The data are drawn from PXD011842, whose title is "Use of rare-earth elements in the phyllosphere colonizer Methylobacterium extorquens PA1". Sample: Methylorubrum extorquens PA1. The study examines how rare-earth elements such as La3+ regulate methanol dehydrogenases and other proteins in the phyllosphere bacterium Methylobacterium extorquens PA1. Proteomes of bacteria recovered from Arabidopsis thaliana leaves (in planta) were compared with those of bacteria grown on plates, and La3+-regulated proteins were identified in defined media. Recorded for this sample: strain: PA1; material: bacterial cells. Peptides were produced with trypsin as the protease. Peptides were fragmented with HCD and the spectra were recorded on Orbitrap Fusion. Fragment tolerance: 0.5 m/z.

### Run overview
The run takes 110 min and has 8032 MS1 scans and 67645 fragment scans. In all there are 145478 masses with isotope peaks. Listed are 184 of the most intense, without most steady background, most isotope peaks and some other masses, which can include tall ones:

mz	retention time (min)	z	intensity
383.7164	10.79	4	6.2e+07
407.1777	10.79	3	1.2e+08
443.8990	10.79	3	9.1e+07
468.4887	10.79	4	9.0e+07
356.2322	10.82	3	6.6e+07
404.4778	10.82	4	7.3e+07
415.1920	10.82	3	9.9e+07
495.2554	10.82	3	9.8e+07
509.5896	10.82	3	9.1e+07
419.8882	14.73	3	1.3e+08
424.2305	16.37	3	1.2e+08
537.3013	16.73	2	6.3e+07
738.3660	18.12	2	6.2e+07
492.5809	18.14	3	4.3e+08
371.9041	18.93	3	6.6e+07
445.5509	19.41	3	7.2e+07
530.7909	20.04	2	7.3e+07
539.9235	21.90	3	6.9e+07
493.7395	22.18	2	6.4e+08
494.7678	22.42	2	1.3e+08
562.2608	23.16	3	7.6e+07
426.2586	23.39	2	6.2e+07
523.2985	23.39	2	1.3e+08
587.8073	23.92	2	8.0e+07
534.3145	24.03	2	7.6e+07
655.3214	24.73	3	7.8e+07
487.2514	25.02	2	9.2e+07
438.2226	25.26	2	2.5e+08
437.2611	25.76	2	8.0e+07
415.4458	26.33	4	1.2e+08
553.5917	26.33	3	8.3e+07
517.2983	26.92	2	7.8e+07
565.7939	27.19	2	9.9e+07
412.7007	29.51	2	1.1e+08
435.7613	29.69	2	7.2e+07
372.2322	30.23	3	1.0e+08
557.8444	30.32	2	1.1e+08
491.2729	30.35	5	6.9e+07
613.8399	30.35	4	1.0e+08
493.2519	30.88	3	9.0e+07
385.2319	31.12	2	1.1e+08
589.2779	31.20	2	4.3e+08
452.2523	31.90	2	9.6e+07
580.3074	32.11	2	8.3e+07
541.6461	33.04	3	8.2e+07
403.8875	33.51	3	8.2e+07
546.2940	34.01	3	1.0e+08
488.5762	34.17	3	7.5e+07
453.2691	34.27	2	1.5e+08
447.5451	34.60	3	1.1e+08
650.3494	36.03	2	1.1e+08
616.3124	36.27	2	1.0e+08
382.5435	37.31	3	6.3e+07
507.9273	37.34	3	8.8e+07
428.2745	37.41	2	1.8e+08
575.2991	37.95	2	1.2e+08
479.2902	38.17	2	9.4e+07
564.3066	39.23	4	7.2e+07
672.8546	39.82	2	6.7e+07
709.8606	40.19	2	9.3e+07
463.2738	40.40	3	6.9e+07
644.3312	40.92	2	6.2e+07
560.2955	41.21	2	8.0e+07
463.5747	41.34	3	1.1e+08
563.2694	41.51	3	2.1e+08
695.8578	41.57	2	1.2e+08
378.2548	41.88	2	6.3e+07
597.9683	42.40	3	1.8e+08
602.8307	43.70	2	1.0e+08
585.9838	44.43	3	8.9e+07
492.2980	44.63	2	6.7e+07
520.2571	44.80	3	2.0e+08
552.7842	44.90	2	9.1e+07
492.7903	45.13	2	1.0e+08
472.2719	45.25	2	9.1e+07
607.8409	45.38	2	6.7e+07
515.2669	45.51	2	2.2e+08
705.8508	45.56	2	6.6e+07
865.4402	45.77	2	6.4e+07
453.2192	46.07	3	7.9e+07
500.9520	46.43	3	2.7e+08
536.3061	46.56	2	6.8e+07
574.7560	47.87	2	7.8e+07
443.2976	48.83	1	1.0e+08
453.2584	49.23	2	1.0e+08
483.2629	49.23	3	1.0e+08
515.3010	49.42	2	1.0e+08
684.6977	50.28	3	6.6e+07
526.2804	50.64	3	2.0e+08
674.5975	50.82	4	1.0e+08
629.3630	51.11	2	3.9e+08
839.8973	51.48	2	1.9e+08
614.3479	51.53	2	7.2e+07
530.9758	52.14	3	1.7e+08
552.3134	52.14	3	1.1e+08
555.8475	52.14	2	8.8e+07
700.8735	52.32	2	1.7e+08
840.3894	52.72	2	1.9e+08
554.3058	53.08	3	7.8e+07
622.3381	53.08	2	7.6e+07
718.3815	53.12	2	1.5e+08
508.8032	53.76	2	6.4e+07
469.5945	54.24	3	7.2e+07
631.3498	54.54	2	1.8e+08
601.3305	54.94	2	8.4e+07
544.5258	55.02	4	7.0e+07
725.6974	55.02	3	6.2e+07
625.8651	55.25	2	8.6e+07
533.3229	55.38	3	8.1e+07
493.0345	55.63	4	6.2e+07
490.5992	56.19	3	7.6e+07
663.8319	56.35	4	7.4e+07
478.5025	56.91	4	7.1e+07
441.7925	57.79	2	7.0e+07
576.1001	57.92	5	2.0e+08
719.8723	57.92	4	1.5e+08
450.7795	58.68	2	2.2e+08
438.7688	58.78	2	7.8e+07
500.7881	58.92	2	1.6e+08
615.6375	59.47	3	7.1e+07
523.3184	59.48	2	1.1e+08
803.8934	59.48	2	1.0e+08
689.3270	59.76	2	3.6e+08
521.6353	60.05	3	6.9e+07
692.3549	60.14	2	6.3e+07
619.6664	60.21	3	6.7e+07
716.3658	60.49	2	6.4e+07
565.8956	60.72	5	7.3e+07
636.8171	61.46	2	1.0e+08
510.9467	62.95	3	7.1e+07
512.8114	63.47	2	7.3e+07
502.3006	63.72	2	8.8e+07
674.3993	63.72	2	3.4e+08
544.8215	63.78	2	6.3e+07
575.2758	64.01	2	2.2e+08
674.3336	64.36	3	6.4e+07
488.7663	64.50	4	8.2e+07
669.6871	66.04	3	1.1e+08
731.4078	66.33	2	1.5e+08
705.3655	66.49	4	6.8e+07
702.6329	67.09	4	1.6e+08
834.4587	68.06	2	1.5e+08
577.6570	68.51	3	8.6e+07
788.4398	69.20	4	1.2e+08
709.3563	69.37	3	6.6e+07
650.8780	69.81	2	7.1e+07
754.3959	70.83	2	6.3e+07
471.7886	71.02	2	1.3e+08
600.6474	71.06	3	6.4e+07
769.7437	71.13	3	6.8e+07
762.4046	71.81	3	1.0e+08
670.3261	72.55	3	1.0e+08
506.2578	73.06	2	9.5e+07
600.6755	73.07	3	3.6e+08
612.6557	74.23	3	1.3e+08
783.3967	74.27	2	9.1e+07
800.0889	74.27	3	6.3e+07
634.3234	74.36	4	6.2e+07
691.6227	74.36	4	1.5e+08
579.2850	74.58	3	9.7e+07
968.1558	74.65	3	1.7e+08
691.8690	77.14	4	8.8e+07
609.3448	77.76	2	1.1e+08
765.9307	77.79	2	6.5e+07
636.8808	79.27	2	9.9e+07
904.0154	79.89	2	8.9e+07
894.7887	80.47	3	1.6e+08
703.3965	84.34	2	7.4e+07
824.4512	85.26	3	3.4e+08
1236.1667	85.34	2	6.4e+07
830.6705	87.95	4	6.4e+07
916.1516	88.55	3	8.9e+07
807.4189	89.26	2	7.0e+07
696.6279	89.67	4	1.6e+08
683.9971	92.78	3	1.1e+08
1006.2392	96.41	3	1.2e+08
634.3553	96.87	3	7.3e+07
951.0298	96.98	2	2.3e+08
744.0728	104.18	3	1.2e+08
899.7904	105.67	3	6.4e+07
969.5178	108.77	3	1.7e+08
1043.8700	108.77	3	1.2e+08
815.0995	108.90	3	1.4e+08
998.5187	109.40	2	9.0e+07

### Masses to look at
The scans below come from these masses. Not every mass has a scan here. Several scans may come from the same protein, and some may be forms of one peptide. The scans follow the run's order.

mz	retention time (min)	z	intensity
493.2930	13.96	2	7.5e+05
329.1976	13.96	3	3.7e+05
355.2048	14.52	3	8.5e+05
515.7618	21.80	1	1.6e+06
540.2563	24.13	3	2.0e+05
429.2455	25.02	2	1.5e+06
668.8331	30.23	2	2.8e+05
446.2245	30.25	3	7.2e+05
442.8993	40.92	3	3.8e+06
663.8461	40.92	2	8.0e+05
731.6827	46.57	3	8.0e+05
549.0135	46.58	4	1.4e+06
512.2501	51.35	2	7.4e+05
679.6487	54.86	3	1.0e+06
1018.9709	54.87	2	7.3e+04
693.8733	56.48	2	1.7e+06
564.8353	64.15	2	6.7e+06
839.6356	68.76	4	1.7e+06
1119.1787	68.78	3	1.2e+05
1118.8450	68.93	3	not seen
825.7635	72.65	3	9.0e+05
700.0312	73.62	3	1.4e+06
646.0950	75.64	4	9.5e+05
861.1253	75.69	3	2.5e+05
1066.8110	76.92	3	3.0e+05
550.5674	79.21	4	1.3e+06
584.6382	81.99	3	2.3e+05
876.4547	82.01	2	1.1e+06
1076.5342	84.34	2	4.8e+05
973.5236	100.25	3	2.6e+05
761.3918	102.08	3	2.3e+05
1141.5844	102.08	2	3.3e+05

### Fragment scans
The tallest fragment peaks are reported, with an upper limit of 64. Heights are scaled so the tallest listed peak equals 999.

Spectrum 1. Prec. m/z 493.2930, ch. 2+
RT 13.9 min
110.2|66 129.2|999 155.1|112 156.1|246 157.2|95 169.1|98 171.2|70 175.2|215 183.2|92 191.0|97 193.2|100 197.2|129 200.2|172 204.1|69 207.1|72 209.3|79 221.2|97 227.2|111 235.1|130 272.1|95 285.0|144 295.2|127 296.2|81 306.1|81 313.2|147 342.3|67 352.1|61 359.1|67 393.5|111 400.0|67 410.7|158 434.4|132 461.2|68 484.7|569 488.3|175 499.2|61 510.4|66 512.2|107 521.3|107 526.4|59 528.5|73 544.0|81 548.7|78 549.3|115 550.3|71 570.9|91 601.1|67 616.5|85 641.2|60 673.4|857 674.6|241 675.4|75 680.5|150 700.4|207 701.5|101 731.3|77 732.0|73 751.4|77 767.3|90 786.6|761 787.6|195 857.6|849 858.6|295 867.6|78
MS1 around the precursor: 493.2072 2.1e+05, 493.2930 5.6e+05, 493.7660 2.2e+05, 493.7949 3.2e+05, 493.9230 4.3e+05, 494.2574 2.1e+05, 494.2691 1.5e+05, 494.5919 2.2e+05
Sequence: KAIGQELAR (prob. 99%)
Fragment annotation: 175.2 y1 | 183.2 b2-NH3 | 200.2 b2 | 295.2 b3-H2O | 313.2 b3 | 359.1 y3 | 484.7 precursor-H2O 2+ | 488.3 y4 | 616.5 y5 | 673.4 y6 | 786.6 y7 | 787.6 y7 iso1 | 857.6 y8 | 858.6 y8 iso1

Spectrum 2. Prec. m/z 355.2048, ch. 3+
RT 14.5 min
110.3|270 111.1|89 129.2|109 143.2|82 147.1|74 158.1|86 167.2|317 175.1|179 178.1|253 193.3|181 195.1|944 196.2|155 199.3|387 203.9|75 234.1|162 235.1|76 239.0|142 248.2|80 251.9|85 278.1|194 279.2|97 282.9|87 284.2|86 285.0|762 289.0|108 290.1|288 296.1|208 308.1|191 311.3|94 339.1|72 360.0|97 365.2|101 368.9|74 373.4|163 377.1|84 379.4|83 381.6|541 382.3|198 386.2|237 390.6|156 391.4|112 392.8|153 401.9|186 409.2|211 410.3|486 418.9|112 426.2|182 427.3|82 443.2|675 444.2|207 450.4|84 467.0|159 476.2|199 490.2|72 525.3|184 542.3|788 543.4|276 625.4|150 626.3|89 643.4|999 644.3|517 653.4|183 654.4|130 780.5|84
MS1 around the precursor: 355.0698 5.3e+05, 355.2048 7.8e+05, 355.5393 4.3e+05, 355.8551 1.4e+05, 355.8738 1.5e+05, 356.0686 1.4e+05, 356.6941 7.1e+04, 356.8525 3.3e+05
Sequence: IIGHTVGPNR (prob. 99%)
Fragment annotation: 110.3 Imm-H | 158.1 y1-NH3 | 175.1 y1 | 199.3 a2 | 284.2 b3 | 289.0 y2 | 311.3 b6 2+ | 386.2 y3 | 390.6 y7 2+ | 426.2 y4-NH3 | 443.2 y4 | 444.2 y4 iso1 | 542.3 y5 | 543.4 y5 iso1 | 643.4 y6 | 644.3 y6 iso1 | 780.5 y7

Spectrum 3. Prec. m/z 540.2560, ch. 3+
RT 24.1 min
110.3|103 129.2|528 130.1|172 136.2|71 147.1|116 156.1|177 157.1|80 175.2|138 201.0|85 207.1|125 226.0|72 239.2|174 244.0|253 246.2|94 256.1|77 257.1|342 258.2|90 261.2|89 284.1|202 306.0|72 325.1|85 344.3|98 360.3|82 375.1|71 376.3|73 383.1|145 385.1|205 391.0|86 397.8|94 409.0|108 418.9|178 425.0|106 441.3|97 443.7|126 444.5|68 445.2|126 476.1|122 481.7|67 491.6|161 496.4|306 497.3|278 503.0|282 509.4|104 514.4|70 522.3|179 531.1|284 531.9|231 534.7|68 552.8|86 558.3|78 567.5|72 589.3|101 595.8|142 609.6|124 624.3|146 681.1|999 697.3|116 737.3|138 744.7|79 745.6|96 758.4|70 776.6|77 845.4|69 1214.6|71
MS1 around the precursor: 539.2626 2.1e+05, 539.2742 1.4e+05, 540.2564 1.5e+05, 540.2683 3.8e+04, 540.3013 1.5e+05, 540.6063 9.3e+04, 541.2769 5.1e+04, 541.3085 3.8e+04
Sequence: unidentified

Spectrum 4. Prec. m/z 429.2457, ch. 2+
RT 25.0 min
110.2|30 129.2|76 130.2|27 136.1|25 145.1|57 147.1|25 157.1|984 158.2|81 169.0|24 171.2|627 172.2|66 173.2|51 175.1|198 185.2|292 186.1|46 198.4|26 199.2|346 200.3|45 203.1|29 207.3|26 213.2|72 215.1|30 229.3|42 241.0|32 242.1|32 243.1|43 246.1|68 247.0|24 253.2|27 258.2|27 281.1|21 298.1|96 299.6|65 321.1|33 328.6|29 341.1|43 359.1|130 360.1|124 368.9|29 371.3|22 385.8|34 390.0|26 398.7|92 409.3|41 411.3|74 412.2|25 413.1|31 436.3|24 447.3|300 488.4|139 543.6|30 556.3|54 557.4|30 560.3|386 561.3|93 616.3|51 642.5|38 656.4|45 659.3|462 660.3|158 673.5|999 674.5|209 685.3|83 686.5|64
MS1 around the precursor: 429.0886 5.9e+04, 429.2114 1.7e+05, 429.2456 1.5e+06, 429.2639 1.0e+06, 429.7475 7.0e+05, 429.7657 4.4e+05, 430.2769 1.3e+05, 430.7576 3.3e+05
Relative to scan 1, this peptide measures about 128.09 Da lighter. Shared peaks include that scan's y1, y3, y4, y5 and y6. Moved by the same mass: scan 1's b3 to 185.2 (b2 here).
Sequence: AIGQELAR (prob. 99%)
Fragment annotation: 157.1 a2 or y1-H2O | 175.1 y1 | 185.2 b2 | 246.1 y2 | 359.1 y3 | 488.4 y4 | 616.3 y5 | 656.4 y6-NH3 | 673.5 y6 | 674.5 y6 iso1

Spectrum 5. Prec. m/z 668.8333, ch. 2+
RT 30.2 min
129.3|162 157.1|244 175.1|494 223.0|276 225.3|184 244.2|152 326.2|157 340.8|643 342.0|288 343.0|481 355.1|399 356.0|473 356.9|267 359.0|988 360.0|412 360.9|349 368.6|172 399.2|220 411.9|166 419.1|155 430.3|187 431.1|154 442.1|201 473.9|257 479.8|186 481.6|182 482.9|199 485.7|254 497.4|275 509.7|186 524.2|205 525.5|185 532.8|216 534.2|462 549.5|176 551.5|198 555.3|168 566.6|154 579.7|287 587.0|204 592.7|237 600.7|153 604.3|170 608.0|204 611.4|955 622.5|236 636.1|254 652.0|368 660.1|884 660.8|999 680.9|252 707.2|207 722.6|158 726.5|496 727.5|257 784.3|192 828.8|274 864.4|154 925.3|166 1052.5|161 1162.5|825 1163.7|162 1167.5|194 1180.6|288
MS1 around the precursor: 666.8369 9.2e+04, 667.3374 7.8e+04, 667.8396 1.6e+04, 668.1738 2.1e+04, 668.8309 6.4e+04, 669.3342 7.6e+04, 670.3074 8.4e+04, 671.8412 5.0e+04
Sequence: RQGLVGDSFSDR (prob. 99%)
Fragment annotation: 129.3 a1 | 157.1 y1-H2O | 175.1 y1 | 524.2 y4 | 611.4 y5 or b6 | 660.1 precursor-H2O 2+ | 660.8 precursor-NH3 2+ | 726.5 y6 or b7 | 864.4 y8-H2O | 1052.5 y10 | 1162.5 b11 | 1180.6 y11

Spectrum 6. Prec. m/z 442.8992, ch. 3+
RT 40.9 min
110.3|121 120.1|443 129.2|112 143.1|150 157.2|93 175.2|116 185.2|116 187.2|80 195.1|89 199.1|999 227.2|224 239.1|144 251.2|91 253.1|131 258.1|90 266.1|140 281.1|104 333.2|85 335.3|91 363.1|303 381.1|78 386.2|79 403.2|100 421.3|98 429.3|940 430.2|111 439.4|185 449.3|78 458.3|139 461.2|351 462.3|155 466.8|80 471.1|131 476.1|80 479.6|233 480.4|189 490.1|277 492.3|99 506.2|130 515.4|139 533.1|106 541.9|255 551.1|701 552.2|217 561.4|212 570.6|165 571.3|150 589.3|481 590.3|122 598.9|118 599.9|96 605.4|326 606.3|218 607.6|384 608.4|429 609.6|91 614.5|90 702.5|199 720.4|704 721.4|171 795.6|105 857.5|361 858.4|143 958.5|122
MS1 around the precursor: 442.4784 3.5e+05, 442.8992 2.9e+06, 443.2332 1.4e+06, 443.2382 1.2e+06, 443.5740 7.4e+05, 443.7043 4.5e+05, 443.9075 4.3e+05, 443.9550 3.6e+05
Sequence: LLAATHDLEGMR (prob. 99%)
Fragment annotation: 110.3 Imm-H | 157.2 y1-H2O | 175.2 y1 | 199.1 a2 | 227.2 b2 | 363.1 y3 | 429.3 y7 2+ | 479.6 y8 2+ | 492.3 y4 | 515.4 y9 2+ | 551.1 y10 2+ | 605.4 y5 | 607.6 y11 2+ | 720.4 y6 | 721.4 y6 iso1 | 857.5 y7 | 858.4 y7 iso1 | 958.5 y8

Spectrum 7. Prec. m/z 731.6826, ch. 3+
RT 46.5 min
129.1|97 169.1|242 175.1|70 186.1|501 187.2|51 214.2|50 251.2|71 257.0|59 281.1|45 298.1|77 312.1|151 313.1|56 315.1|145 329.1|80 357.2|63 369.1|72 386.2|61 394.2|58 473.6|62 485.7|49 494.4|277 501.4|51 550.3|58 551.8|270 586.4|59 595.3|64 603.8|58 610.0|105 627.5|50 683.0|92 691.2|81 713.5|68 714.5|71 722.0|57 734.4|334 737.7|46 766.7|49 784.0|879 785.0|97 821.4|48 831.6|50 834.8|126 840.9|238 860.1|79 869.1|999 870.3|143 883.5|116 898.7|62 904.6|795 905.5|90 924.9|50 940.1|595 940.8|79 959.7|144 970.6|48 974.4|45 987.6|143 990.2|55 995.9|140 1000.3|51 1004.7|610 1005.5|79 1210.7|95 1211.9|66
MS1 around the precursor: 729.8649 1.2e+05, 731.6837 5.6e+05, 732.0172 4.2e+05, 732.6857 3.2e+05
Sequence: GQEAAGIVSYDDGVFHSERR (prob. 99%)
Fragment annotation: 169.1 b2-NH3 | 175.1 y1 | 186.1 b2 | 298.1 b3-NH3 | 315.1 b3 | 369.1 b4-NH3 | 386.2 b4 | 494.4 y8 2+ | 551.8 y9 2+ | 691.2 y11 2+ | 734.4 y12 2+ | 784.0 y13 2+ | 840.9 y14 2+ | 869.1 y15 2+ | 904.6 y16 2+ | 940.1 y17 2+ | 987.6 y8 | 995.9 y18-H2O 2+ or y18-NH3 2+ | 1004.7 y18 2+

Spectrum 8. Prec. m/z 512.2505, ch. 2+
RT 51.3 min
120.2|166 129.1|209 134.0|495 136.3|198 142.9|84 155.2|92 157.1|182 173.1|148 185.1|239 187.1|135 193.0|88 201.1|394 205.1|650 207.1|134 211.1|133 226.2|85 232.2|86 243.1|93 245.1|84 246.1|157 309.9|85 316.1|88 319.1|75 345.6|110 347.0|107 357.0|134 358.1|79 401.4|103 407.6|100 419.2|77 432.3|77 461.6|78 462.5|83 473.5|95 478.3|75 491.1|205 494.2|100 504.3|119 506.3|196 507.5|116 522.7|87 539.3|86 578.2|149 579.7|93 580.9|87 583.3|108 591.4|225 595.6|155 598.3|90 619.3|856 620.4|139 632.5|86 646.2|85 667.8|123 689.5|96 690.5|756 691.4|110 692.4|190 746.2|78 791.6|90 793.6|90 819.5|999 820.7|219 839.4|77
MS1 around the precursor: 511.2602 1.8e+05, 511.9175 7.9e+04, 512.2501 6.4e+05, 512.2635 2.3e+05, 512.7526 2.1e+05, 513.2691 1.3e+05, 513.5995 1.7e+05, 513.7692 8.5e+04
Sequence: RFAMLAEAD (prob. 99%)
Fragment annotation: 120.2 Imm-F | 129.1 a1 | 134.0 y1 | 187.1 y2-H2O | 205.1 y2 | 478.3 a4 | 506.3 b4 | 619.3 b5 | 620.4 b5 iso1 | 690.5 b6 | 691.4 b6 iso1 | 819.5 b7

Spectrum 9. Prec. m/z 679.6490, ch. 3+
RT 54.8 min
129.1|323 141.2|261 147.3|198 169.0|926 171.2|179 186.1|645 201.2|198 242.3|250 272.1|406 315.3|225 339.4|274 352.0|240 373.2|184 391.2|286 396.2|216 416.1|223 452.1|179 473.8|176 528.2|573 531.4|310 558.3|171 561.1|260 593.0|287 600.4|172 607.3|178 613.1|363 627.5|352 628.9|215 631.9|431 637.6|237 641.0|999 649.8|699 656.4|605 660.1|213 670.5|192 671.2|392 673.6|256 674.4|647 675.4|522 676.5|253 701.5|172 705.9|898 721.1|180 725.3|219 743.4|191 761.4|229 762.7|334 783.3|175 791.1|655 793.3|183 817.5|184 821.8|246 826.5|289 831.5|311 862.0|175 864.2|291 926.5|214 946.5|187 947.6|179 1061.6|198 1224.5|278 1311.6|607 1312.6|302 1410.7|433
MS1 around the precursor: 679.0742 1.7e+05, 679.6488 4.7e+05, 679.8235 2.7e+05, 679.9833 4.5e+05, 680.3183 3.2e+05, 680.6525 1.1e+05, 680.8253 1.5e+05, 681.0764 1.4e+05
Against scan 7, the neutral mass is about 156.10 Da lighter. The peaks in common include that scan's b2 and b3. Shifted by that mass, divided by the ion's charge: scan 7's y8 to 831.5 (y7 here), y9 2+ to 473.8 (y8 2+ here), y11 2+ to 613.1 (y10 2+ here), y12 2+ to 656.4 (y11 2+ here), y13 2+ to 705.9 (y12 2+ here).
Sequence: GQEAAGIVSYDDGVFHSER (prob. 99%)
Fragment annotation: 186.1 b2 | 315.3 b3 | 373.2 y3-H2O | 391.2 y3 | 473.8 y8 2+ | 531.4 y9 2+ | 613.1 y10 2+ | 627.5 b7 | 656.4 y11 2+ | 675.4 y5 | 676.5 y5 iso1 | 705.9 y12 2+ | 762.7 y13 2+ | 791.1 y14 2+ | 817.5 y15-H2O 2+ | 826.5 y15 2+ | 831.5 y7 | 862.0 y16 2+ | 926.5 y17 2+ | 946.5 y8 | 1061.6 y9 | 1224.5 y10 | 1311.6 y11 | 1312.6 y11 iso1 | 1410.7 y12

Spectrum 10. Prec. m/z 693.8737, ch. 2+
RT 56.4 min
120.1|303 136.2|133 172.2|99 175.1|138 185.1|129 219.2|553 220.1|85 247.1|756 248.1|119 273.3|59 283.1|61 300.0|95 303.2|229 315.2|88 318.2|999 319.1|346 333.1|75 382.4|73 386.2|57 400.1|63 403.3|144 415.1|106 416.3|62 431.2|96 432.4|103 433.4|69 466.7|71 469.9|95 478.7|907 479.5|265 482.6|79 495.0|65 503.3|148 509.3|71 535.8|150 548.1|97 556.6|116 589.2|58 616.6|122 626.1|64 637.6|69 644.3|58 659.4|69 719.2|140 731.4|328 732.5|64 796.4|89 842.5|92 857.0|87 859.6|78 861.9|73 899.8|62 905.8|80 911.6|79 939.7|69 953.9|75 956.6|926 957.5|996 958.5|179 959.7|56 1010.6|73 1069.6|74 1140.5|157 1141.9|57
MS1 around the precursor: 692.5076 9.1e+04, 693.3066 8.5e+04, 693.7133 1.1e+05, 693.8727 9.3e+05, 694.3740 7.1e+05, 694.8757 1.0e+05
Sequence: FVALPQGELEQR (prob. 99%)
Fragment annotation: 175.1 y1 | 219.2 a2 | 247.1 b2 | 300.0 b3-H2O | 303.2 y2 | 318.2 b3 | 403.3 a4 | 415.1 y3-NH3 | 431.2 b4 | 432.4 y3 | 469.9 y8-H2O 2+ | 478.7 y8 2+ | 731.4 y6 | 732.5 y6 iso1 | 842.5 b8 | 859.6 y7 | 956.6 y8 | 1069.6 y9 | 1140.5 y10

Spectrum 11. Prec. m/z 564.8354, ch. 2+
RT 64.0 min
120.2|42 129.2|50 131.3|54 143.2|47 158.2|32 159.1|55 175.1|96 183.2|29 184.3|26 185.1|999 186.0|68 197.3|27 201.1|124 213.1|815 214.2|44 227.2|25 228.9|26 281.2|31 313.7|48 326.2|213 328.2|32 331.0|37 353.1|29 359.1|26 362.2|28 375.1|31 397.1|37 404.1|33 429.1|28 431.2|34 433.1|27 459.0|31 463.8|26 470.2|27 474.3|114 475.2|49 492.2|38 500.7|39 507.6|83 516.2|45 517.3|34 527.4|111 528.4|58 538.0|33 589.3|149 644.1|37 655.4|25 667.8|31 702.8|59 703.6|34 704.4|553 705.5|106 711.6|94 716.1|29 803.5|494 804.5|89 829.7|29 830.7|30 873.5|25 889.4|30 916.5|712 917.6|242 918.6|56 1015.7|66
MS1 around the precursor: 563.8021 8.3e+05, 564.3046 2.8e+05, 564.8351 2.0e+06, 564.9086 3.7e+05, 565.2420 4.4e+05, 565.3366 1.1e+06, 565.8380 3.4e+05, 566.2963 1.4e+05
Sequence: IVLVDDSLVR (prob. 99%)
Fragment annotation: 175.1 y1 | 185.1 a2 | 213.1 b2 | 326.2 b3 | 474.3 y4 | 475.2 y4 iso1 | 589.3 y5 | 655.4 b6 | 704.4 y6 | 705.5 y6 iso1 | 803.5 y7 | 804.5 y7 iso1 | 916.5 y8 | 917.6 y8 iso1 | 1015.7 y9

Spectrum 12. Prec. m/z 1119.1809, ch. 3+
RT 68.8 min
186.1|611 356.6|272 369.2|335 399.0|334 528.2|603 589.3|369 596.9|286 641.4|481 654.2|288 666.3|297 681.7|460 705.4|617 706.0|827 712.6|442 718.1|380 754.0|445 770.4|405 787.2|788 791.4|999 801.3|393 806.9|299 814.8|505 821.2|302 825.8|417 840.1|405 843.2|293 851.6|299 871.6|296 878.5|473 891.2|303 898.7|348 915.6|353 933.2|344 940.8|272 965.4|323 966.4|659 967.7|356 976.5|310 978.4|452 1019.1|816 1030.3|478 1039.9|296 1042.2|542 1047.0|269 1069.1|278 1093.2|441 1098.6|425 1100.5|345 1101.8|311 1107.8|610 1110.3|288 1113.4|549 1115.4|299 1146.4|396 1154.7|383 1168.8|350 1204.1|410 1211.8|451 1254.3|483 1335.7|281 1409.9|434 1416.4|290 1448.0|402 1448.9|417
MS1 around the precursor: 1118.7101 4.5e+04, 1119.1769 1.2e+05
Sequence: NADC(+57.02)PQYTDHC(+57.02)FTGDYPTGLTDLAIAGPKR via the M+1 peak (prob. 90%)
Fragment annotation: 186.1 b2 | 356.6 y7 2+ | 528.2 y5 | 641.4 y6 | 681.7 b11 2+ | 712.6 y7 | 787.2 y15 2+ | 825.8 y8 | 940.8 y9 | 1019.1 y27 3+ | 1154.7 y11 | 1211.8 y12 | 1409.9 y14 | 1448.0 y26 2+

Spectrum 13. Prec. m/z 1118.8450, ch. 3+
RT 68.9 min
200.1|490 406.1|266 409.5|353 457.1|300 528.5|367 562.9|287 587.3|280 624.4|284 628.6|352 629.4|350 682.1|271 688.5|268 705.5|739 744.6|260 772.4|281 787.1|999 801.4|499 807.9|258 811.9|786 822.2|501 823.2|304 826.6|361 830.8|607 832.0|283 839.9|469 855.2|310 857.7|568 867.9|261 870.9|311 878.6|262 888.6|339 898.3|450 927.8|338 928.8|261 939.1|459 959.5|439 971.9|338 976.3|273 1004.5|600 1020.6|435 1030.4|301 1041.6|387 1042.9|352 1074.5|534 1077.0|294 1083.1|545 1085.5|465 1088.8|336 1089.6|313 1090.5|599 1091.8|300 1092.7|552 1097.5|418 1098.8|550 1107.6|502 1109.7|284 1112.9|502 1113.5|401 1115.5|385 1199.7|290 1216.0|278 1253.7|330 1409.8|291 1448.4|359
Sequence: NADC(+57.02)PQYTDHC(+57.02)FTGDYPTGLTDLAIAGPKR (prob. 90%)
Fragment annotation: 457.1 y4 | 528.5 y5 | 624.4 y6-NH3 | 682.1 b11 2+ | 787.1 y15 2+ | 1041.6 y10 | 1077.0 y20 2+ | 1112.9 precursor-H2O 3+ | 1253.7 y23 2+ | 1409.8 y14

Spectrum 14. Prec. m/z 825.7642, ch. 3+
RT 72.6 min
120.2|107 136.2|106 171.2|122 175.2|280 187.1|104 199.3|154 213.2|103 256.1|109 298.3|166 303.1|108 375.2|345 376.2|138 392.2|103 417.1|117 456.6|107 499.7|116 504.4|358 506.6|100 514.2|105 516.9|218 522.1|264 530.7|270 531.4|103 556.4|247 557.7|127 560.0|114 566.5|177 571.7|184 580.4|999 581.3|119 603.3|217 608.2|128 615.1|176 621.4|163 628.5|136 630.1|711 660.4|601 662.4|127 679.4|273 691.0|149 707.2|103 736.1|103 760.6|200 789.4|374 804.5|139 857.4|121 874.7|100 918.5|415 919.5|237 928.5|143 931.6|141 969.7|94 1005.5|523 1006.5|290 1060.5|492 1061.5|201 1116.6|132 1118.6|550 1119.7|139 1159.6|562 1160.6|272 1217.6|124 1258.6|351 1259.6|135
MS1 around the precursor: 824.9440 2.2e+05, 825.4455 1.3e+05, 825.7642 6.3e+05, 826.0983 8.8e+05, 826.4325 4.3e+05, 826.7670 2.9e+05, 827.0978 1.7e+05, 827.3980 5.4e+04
Sequence: FIRDVENGEVVVISEEGVESIR (prob. 99%)
Fragment annotation: 175.2 y1 | 375.2 y3 | 504.4 y4 | 530.7 b9 2+ | 560.0 y10 2+ | 580.4 b10 2+ | 603.3 y5 | 630.1 b11 2+ | 660.4 y6 | 679.4 b12 2+ | 736.1 b13 2+ | 789.4 y7 | 857.4 b7-NH3 | 918.5 y8 | 919.5 y8 iso1 | 931.6 b8 | 1005.5 y9 | 1006.5 y9 iso1 | 1060.5 b9 | 1061.5 b9 iso1 | 1118.6 y10 | 1119.7 y10 iso1 | 1159.6 b10 | 1160.6 b10 iso1 | 1217.6 y11 | 1258.6 b11 | 1259.6 b11 iso1

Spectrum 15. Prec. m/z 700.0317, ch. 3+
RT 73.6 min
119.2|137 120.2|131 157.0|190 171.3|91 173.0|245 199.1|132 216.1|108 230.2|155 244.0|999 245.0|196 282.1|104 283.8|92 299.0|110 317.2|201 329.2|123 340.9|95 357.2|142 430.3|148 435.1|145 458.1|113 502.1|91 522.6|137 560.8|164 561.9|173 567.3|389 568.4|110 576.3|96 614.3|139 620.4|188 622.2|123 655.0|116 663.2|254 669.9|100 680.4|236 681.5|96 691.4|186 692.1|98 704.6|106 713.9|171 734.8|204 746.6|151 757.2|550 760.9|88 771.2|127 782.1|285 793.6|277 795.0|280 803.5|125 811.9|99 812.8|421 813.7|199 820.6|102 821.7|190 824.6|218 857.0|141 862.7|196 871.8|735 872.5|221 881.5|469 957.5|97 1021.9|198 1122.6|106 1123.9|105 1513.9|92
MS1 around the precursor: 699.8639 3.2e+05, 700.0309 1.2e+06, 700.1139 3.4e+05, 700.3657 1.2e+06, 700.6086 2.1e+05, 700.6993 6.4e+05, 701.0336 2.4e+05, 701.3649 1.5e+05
Sequence: DGAITQSTSDTEVILHLAAR (prob. 99%)
Fragment annotation: 173.0 b2 | 216.1 a3 or y4 2+ | 244.0 b3 | 317.2 y3 | 329.2 a4 | 340.9 y6 2+ | 357.2 b4 | 430.3 y4 | 458.1 b5 | 561.9 y10 2+ | 567.3 y5 | 568.4 y5 iso1 | 680.4 y6 | 681.5 y6 iso1 | 757.2 y14 2+ | 793.6 y7 | 811.9 y15-H2O 2+ | 871.8 y16 2+ | 1122.6 y10

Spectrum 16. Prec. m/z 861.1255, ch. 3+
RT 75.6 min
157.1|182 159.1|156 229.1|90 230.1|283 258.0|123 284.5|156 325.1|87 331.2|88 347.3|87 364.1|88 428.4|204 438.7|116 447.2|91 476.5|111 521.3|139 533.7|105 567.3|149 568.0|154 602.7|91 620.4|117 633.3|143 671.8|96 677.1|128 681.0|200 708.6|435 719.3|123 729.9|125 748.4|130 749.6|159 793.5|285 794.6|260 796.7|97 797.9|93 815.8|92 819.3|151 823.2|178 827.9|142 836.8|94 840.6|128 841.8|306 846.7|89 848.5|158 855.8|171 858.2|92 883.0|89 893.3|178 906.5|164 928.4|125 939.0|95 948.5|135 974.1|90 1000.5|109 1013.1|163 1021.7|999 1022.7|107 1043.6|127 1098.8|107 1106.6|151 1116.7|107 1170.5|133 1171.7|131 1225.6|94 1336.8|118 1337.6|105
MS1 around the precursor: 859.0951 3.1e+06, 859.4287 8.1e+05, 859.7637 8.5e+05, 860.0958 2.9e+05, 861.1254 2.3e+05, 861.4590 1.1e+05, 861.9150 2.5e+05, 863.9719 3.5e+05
Compared with scan 15, the neutral mass is about 483.28 Da heavier. The peaks in common include that scan's y5 and y7. Shifted by that mass: scan 15's b4 to 840.6 (b8 here).
Sequence: DLVRDGAITQSTSDTEVILHLAAR (prob. 90%)
Fragment annotation: 157.1 y1-H2O | 159.1 y3 2+ | 229.1 b2 | 284.5 y5 2+ | 567.3 y5 | 620.4 b12-H2O 2+ | 793.5 y7 | 840.6 b8 | 928.4 y17 2+ | 1021.7 y9 | 1022.7 y9 iso1

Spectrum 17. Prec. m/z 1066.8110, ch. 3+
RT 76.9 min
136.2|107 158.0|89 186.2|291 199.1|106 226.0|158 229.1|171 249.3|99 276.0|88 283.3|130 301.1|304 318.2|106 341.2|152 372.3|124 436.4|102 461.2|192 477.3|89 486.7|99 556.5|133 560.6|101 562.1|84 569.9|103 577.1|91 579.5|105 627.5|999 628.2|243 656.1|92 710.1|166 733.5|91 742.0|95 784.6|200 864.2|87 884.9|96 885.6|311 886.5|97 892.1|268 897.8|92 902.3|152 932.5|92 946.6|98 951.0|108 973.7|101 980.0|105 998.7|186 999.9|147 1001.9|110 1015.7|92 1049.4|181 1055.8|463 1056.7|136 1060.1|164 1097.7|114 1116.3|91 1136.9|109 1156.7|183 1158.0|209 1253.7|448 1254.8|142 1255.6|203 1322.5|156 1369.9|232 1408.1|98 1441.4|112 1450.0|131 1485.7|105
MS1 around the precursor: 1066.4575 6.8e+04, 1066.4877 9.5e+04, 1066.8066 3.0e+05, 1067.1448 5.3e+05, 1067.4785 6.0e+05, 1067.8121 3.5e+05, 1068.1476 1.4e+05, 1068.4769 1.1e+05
Compared with scan 13, the neutral mass is about 156.10 Da lighter. Moved by the same mass: that scan's y5 to 372.3 (y4 here), y10 to 885.6 (y9 here), y14 to 1253.7 (y13 here).
Sequence: NADC(+57.02)PQYTDHC(+57.02)FTGDYPTGLTDLAIAGPK (prob. 90%)
Fragment annotation: 136.2 Imm-Y | 158.0 a2 | 186.2 b2 | 283.3 y3-H2O or b3-H2O | 301.1 y3 or b3 | 372.3 y4 | 461.2 b4 | 556.5 y6 | 627.5 y13 2+ | 784.6 y8 | 885.6 y9 | 886.5 y9 iso1 | 892.1 b15 2+ | 932.5 b8-H2O | 973.7 b16 2+ | 998.7 y10 | 999.9 y10 iso1 | 1055.8 y11 | 1056.7 y11 iso1 | 1116.3 y21-H2O 2+ | 1156.7 y12 | 1253.7 y13 | 1254.8 y13 iso1 | 1322.5 b23 2+ | 1369.9 y25 2+ | 1450.0 y26 2+ or b26 2+

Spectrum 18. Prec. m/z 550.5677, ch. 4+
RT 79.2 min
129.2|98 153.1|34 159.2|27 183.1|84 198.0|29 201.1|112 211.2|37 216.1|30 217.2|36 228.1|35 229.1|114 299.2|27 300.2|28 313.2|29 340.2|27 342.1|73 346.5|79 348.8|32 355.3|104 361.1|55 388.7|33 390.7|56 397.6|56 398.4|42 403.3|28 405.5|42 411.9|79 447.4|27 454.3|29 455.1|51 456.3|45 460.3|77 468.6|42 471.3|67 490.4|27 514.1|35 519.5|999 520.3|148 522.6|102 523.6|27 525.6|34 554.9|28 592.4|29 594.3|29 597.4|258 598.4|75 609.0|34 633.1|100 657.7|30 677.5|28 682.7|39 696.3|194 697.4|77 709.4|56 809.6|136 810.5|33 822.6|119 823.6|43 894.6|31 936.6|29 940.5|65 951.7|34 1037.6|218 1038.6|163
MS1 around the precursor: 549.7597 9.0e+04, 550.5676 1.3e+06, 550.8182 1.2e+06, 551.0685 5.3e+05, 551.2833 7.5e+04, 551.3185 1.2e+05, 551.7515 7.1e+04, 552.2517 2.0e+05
Sequence: LPSKPLADIAGVPMIVHVWR (prob. 99%)
Fragment annotation: 159.2 Imm-W | 183.1 a2 | 211.2 b2 | 361.1 y2 | 460.3 y3 | 519.5 y8 2+ | 597.4 y4 | 598.4 y4 iso1 | 633.1 y11 2+ | 809.6 y6 | 810.5 y6 iso1 | 822.6 b8 | 823.6 b8 iso1 | 940.5 y7 | 951.7 y17 2+ | 1037.6 y8 | 1038.6 y8 iso1

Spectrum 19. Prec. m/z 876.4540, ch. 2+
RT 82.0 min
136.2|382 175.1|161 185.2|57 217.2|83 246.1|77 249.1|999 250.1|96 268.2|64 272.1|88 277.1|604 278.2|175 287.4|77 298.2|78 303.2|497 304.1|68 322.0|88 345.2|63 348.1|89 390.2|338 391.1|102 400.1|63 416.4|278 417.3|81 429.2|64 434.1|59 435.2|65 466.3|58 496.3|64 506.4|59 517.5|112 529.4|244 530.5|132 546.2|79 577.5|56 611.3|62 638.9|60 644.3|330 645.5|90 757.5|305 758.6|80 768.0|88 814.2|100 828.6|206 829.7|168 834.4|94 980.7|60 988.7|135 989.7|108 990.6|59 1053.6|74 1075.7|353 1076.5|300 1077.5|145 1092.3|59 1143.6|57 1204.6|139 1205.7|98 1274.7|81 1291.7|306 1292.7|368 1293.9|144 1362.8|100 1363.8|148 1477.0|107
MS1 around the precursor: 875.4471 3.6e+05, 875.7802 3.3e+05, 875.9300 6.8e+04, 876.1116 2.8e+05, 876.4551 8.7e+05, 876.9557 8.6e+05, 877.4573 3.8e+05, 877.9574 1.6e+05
Sequence: YILASESC(+57.02)ALDIIGAR (prob. 99%)
Fragment annotation: 175.1 y1 | 246.1 y2 | 249.1 a2 | 277.1 b2 | 303.2 y3 | 390.2 b3 | 391.1 b3 iso1 | 416.4 y4 | 417.3 y4 iso1 | 529.4 y5 | 644.3 y6 | 645.5 y6 iso1 | 757.5 y7 | 758.6 y7 iso1 | 828.6 y8 | 988.7 y9 | 989.7 y9 iso1 | 1075.7 y10 | 1076.5 y10 iso1 | 1204.6 y11 | 1205.7 y11 iso1 | 1274.7 y12-NH3 | 1291.7 y12 | 1362.8 y13

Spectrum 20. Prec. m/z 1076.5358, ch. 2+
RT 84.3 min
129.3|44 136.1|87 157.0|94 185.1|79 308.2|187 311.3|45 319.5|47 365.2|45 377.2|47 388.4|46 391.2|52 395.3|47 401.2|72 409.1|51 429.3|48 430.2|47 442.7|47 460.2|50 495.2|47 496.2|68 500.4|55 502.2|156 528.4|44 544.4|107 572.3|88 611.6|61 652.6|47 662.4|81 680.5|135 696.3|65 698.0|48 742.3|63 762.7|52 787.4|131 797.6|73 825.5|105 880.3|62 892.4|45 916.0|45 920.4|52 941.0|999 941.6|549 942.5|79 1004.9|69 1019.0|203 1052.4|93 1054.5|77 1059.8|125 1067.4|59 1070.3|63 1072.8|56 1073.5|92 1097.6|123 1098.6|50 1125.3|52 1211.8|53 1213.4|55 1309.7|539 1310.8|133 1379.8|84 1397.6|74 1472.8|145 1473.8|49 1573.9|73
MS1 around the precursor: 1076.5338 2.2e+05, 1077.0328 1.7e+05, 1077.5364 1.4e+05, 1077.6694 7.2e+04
Sequence: IASPPITYPDFYGIDTPER (prob. 99%)
Fragment annotation: 136.1 Imm-Y | 157.0 y1-H2O or a2 | 185.1 b2 | 401.2 y3 | 502.2 y4 | 652.6 a7 | 662.4 b7-H2O | 680.5 b7 | 787.4 y7 | 825.5 b8-H2O | 892.4 y15 2+ | 941.0 y16 2+ | 1097.6 y9 | 1098.6 y9 iso1 | 1309.7 y11 | 1310.8 y11 iso1 | 1472.8 y12 | 1473.8 y12 iso1 | 1573.9 y13

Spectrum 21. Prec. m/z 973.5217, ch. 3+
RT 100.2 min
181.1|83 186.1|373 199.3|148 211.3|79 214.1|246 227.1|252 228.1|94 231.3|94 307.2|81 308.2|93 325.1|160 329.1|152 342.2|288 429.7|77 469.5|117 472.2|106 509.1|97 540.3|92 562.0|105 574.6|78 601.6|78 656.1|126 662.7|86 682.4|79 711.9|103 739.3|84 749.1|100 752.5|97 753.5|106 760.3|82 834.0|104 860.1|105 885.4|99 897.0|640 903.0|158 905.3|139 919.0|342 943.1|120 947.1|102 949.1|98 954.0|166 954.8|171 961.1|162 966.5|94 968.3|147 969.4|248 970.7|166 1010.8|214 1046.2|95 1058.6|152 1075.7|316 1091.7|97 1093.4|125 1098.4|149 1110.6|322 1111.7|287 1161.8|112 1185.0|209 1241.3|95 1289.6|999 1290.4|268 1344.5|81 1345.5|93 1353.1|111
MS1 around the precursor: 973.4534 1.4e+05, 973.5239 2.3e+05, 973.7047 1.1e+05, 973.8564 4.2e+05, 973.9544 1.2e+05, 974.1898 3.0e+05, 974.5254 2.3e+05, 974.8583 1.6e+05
Sequence: NVQPLFAELAGGGLAVAHN(+0.98)GNLTNALSIR (prob. 55%); alternatively other (prob. 45%)
Fragment annotation: 186.1 a2 | 214.1 b2 | 325.1 b3-NH3 | 342.2 b3 | 574.6 y17 3+ | 656.1 y12 2+ | 682.4 b6-NH3 | 753.5 b7-NH3 | 860.1 y26 3+ | 954.0 y20 2+ | 1010.8 y21 2+ | 1058.6 y10 | 1110.6 y23 2+ | 1289.6 y26 2+ | 1353.1 y27 2+

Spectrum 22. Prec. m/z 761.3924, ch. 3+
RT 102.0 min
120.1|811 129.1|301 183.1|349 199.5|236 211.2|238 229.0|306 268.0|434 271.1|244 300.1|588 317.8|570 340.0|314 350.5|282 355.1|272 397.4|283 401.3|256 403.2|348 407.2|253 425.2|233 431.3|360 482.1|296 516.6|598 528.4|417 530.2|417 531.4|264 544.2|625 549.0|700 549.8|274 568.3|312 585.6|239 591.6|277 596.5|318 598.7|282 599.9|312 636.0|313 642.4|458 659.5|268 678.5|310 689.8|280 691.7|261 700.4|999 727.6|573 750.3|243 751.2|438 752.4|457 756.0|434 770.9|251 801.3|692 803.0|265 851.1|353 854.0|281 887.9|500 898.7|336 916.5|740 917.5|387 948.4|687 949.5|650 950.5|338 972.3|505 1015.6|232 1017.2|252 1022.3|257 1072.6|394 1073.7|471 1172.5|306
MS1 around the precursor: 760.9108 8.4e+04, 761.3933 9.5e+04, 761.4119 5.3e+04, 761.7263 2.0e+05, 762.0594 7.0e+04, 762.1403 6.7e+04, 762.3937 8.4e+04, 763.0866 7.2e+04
Sequence: IDAMIVEDLPLGVDTPADLER (prob. 99%)
Fragment annotation: 211.2 b2-H2O | 300.1 b3 | 401.3 y7 2+ | 431.3 b4 | 544.2 b5 | 700.4 y6 | 756.0 y14 2+ | 801.3 y7 | 916.5 y8 | 917.5 y8 iso1 | 1015.6 y9 | 1072.6 y10

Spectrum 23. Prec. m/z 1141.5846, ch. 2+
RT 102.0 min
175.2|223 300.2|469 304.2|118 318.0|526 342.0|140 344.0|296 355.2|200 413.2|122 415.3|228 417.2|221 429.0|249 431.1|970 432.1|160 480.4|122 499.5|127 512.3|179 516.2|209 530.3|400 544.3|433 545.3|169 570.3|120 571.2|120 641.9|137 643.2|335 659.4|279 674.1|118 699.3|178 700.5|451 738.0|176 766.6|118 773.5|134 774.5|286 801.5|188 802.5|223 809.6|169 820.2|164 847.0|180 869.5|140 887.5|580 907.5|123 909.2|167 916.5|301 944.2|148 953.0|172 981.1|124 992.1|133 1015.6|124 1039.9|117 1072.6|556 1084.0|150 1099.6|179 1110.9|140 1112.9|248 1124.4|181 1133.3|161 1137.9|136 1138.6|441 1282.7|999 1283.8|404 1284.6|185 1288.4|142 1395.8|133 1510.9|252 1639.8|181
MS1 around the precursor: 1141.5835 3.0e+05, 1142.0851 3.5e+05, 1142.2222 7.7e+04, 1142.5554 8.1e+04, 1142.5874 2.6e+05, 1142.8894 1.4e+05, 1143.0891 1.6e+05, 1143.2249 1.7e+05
Same neutral mass as scan 22, at another charge and at about the same time. Recurring here: scan 22's b3, b4, b5, y6, y7, y8, y9 and y10.
Sequence: IDAMIVEDLPLGVDTPADLER (prob. 99%)
Fragment annotation: 175.2 y1 | 300.2 b3 | 304.2 y2 | 413.2 b4-H2O | 417.2 y3 | 431.1 b4 | 432.1 b4 iso1 | 544.3 b5 | 545.3 b5 iso1 | 641.9 y12 2+ | 643.2 b6 | 700.5 y6 | 801.5 y7 | 869.5 b8-H2O | 887.5 b8 | 916.5 y8 | 992.1 y18 2+ | 1015.6 y9 | 1072.6 y10 | 1282.7 y12 | 1283.8 y12 iso1 | 1395.8 y13 | 1510.9 y14 | 1639.8 y15

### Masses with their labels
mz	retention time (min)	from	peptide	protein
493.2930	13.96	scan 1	KAIGQELAR	purF
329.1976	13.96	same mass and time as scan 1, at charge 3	KAIGQELAR	purF
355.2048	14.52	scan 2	IIGHTVGPNR	kdsB
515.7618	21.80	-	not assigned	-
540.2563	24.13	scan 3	not assigned	-
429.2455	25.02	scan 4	AIGQELAR	purF
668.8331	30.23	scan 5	RQGLVGDSFSDR	purF
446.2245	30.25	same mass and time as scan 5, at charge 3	RQGLVGDSFSDR	purF
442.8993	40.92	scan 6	LLAATHDLEGMR	purF
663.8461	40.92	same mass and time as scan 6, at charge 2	LLAATHDLEGMR	purF
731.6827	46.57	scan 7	GQEAAGIVSYDDGVFHSERR	purF
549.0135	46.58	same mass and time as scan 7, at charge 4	GQEAAGIVSYDDGVFHSERR	purF
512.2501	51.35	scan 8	RFAMLAEAD	purF
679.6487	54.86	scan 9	GQEAAGIVSYDDGVFHSER	purF
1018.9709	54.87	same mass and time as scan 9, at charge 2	GQEAAGIVSYDDGVFHSER	purF
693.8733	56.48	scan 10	FVALPQGELEQR	kdsB
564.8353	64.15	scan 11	IVLVDDSLVR	purF
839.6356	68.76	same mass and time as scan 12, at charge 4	NADC(+57.02)PQYTDHC(+57.02)FTGDYPTGLTDLAIAGPKR via the M+1 peak	purF
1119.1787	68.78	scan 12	NADC(+57.02)PQYTDHC(+57.02)FTGDYPTGLTDLAIAGPKR via the M+1 peak	purF
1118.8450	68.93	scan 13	NADC(+57.02)PQYTDHC(+57.02)FTGDYPTGLTDLAIAGPKR	purF
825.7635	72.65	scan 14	FIRDVENGEVVVISEEGVESIR	purF
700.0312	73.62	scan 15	DGAITQSTSDTEVILHLAAR	purF
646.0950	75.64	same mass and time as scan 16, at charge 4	DLVRDGAITQSTSDTEVILHLAAR	purF
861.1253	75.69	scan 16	DLVRDGAITQSTSDTEVILHLAAR	purF
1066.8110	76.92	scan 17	NADC(+57.02)PQYTDHC(+57.02)FTGDYPTGLTDLAIAGPK	purF
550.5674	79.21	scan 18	LPSKPLADIAGVPMIVHVWR	kdsB
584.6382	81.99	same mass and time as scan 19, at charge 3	YILASESC(+57.02)ALDIIGAR	purF
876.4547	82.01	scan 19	YILASESC(+57.02)ALDIIGAR	purF
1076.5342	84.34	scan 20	IASPPITYPDFYGIDTPER	purF
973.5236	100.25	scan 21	NVQPLFAELAGGGLAVAHN(+0.98)GNLTNALSIR (uncertain)	purF, if the peptide is right
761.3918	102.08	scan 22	IDAMIVEDLPLGVDTPADLER	kdsB
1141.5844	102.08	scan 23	IDAMIVEDLPLGVDTPADLER	kdsB

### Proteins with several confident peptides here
- Scans 1, 4, 5, 6, 7, 8, 9, 11, 12, 13, 14, 15, 16, 17, 19 and 20: 15 peptides of Amidophosphoribosyltransferase (purF, A0A1S1P706, Methylorubrum extorquens). These scans cover residues 50-80, 137-160, 212-249, 283-291, 364-373, 396-414, 417-428 and 454-491 of its 491 residues. Scan 21 may belong here too.
- Scans 2, 10, 18, 22 and 23: 4 peptides of 3-deoxy-manno-octulosonate cytidylyltransferase (kdsB, A9VZK8, Methylorubrum extorquens). These scans cover residues 17-36, 146-155, 190-201 and 216-236 of its 247 residues.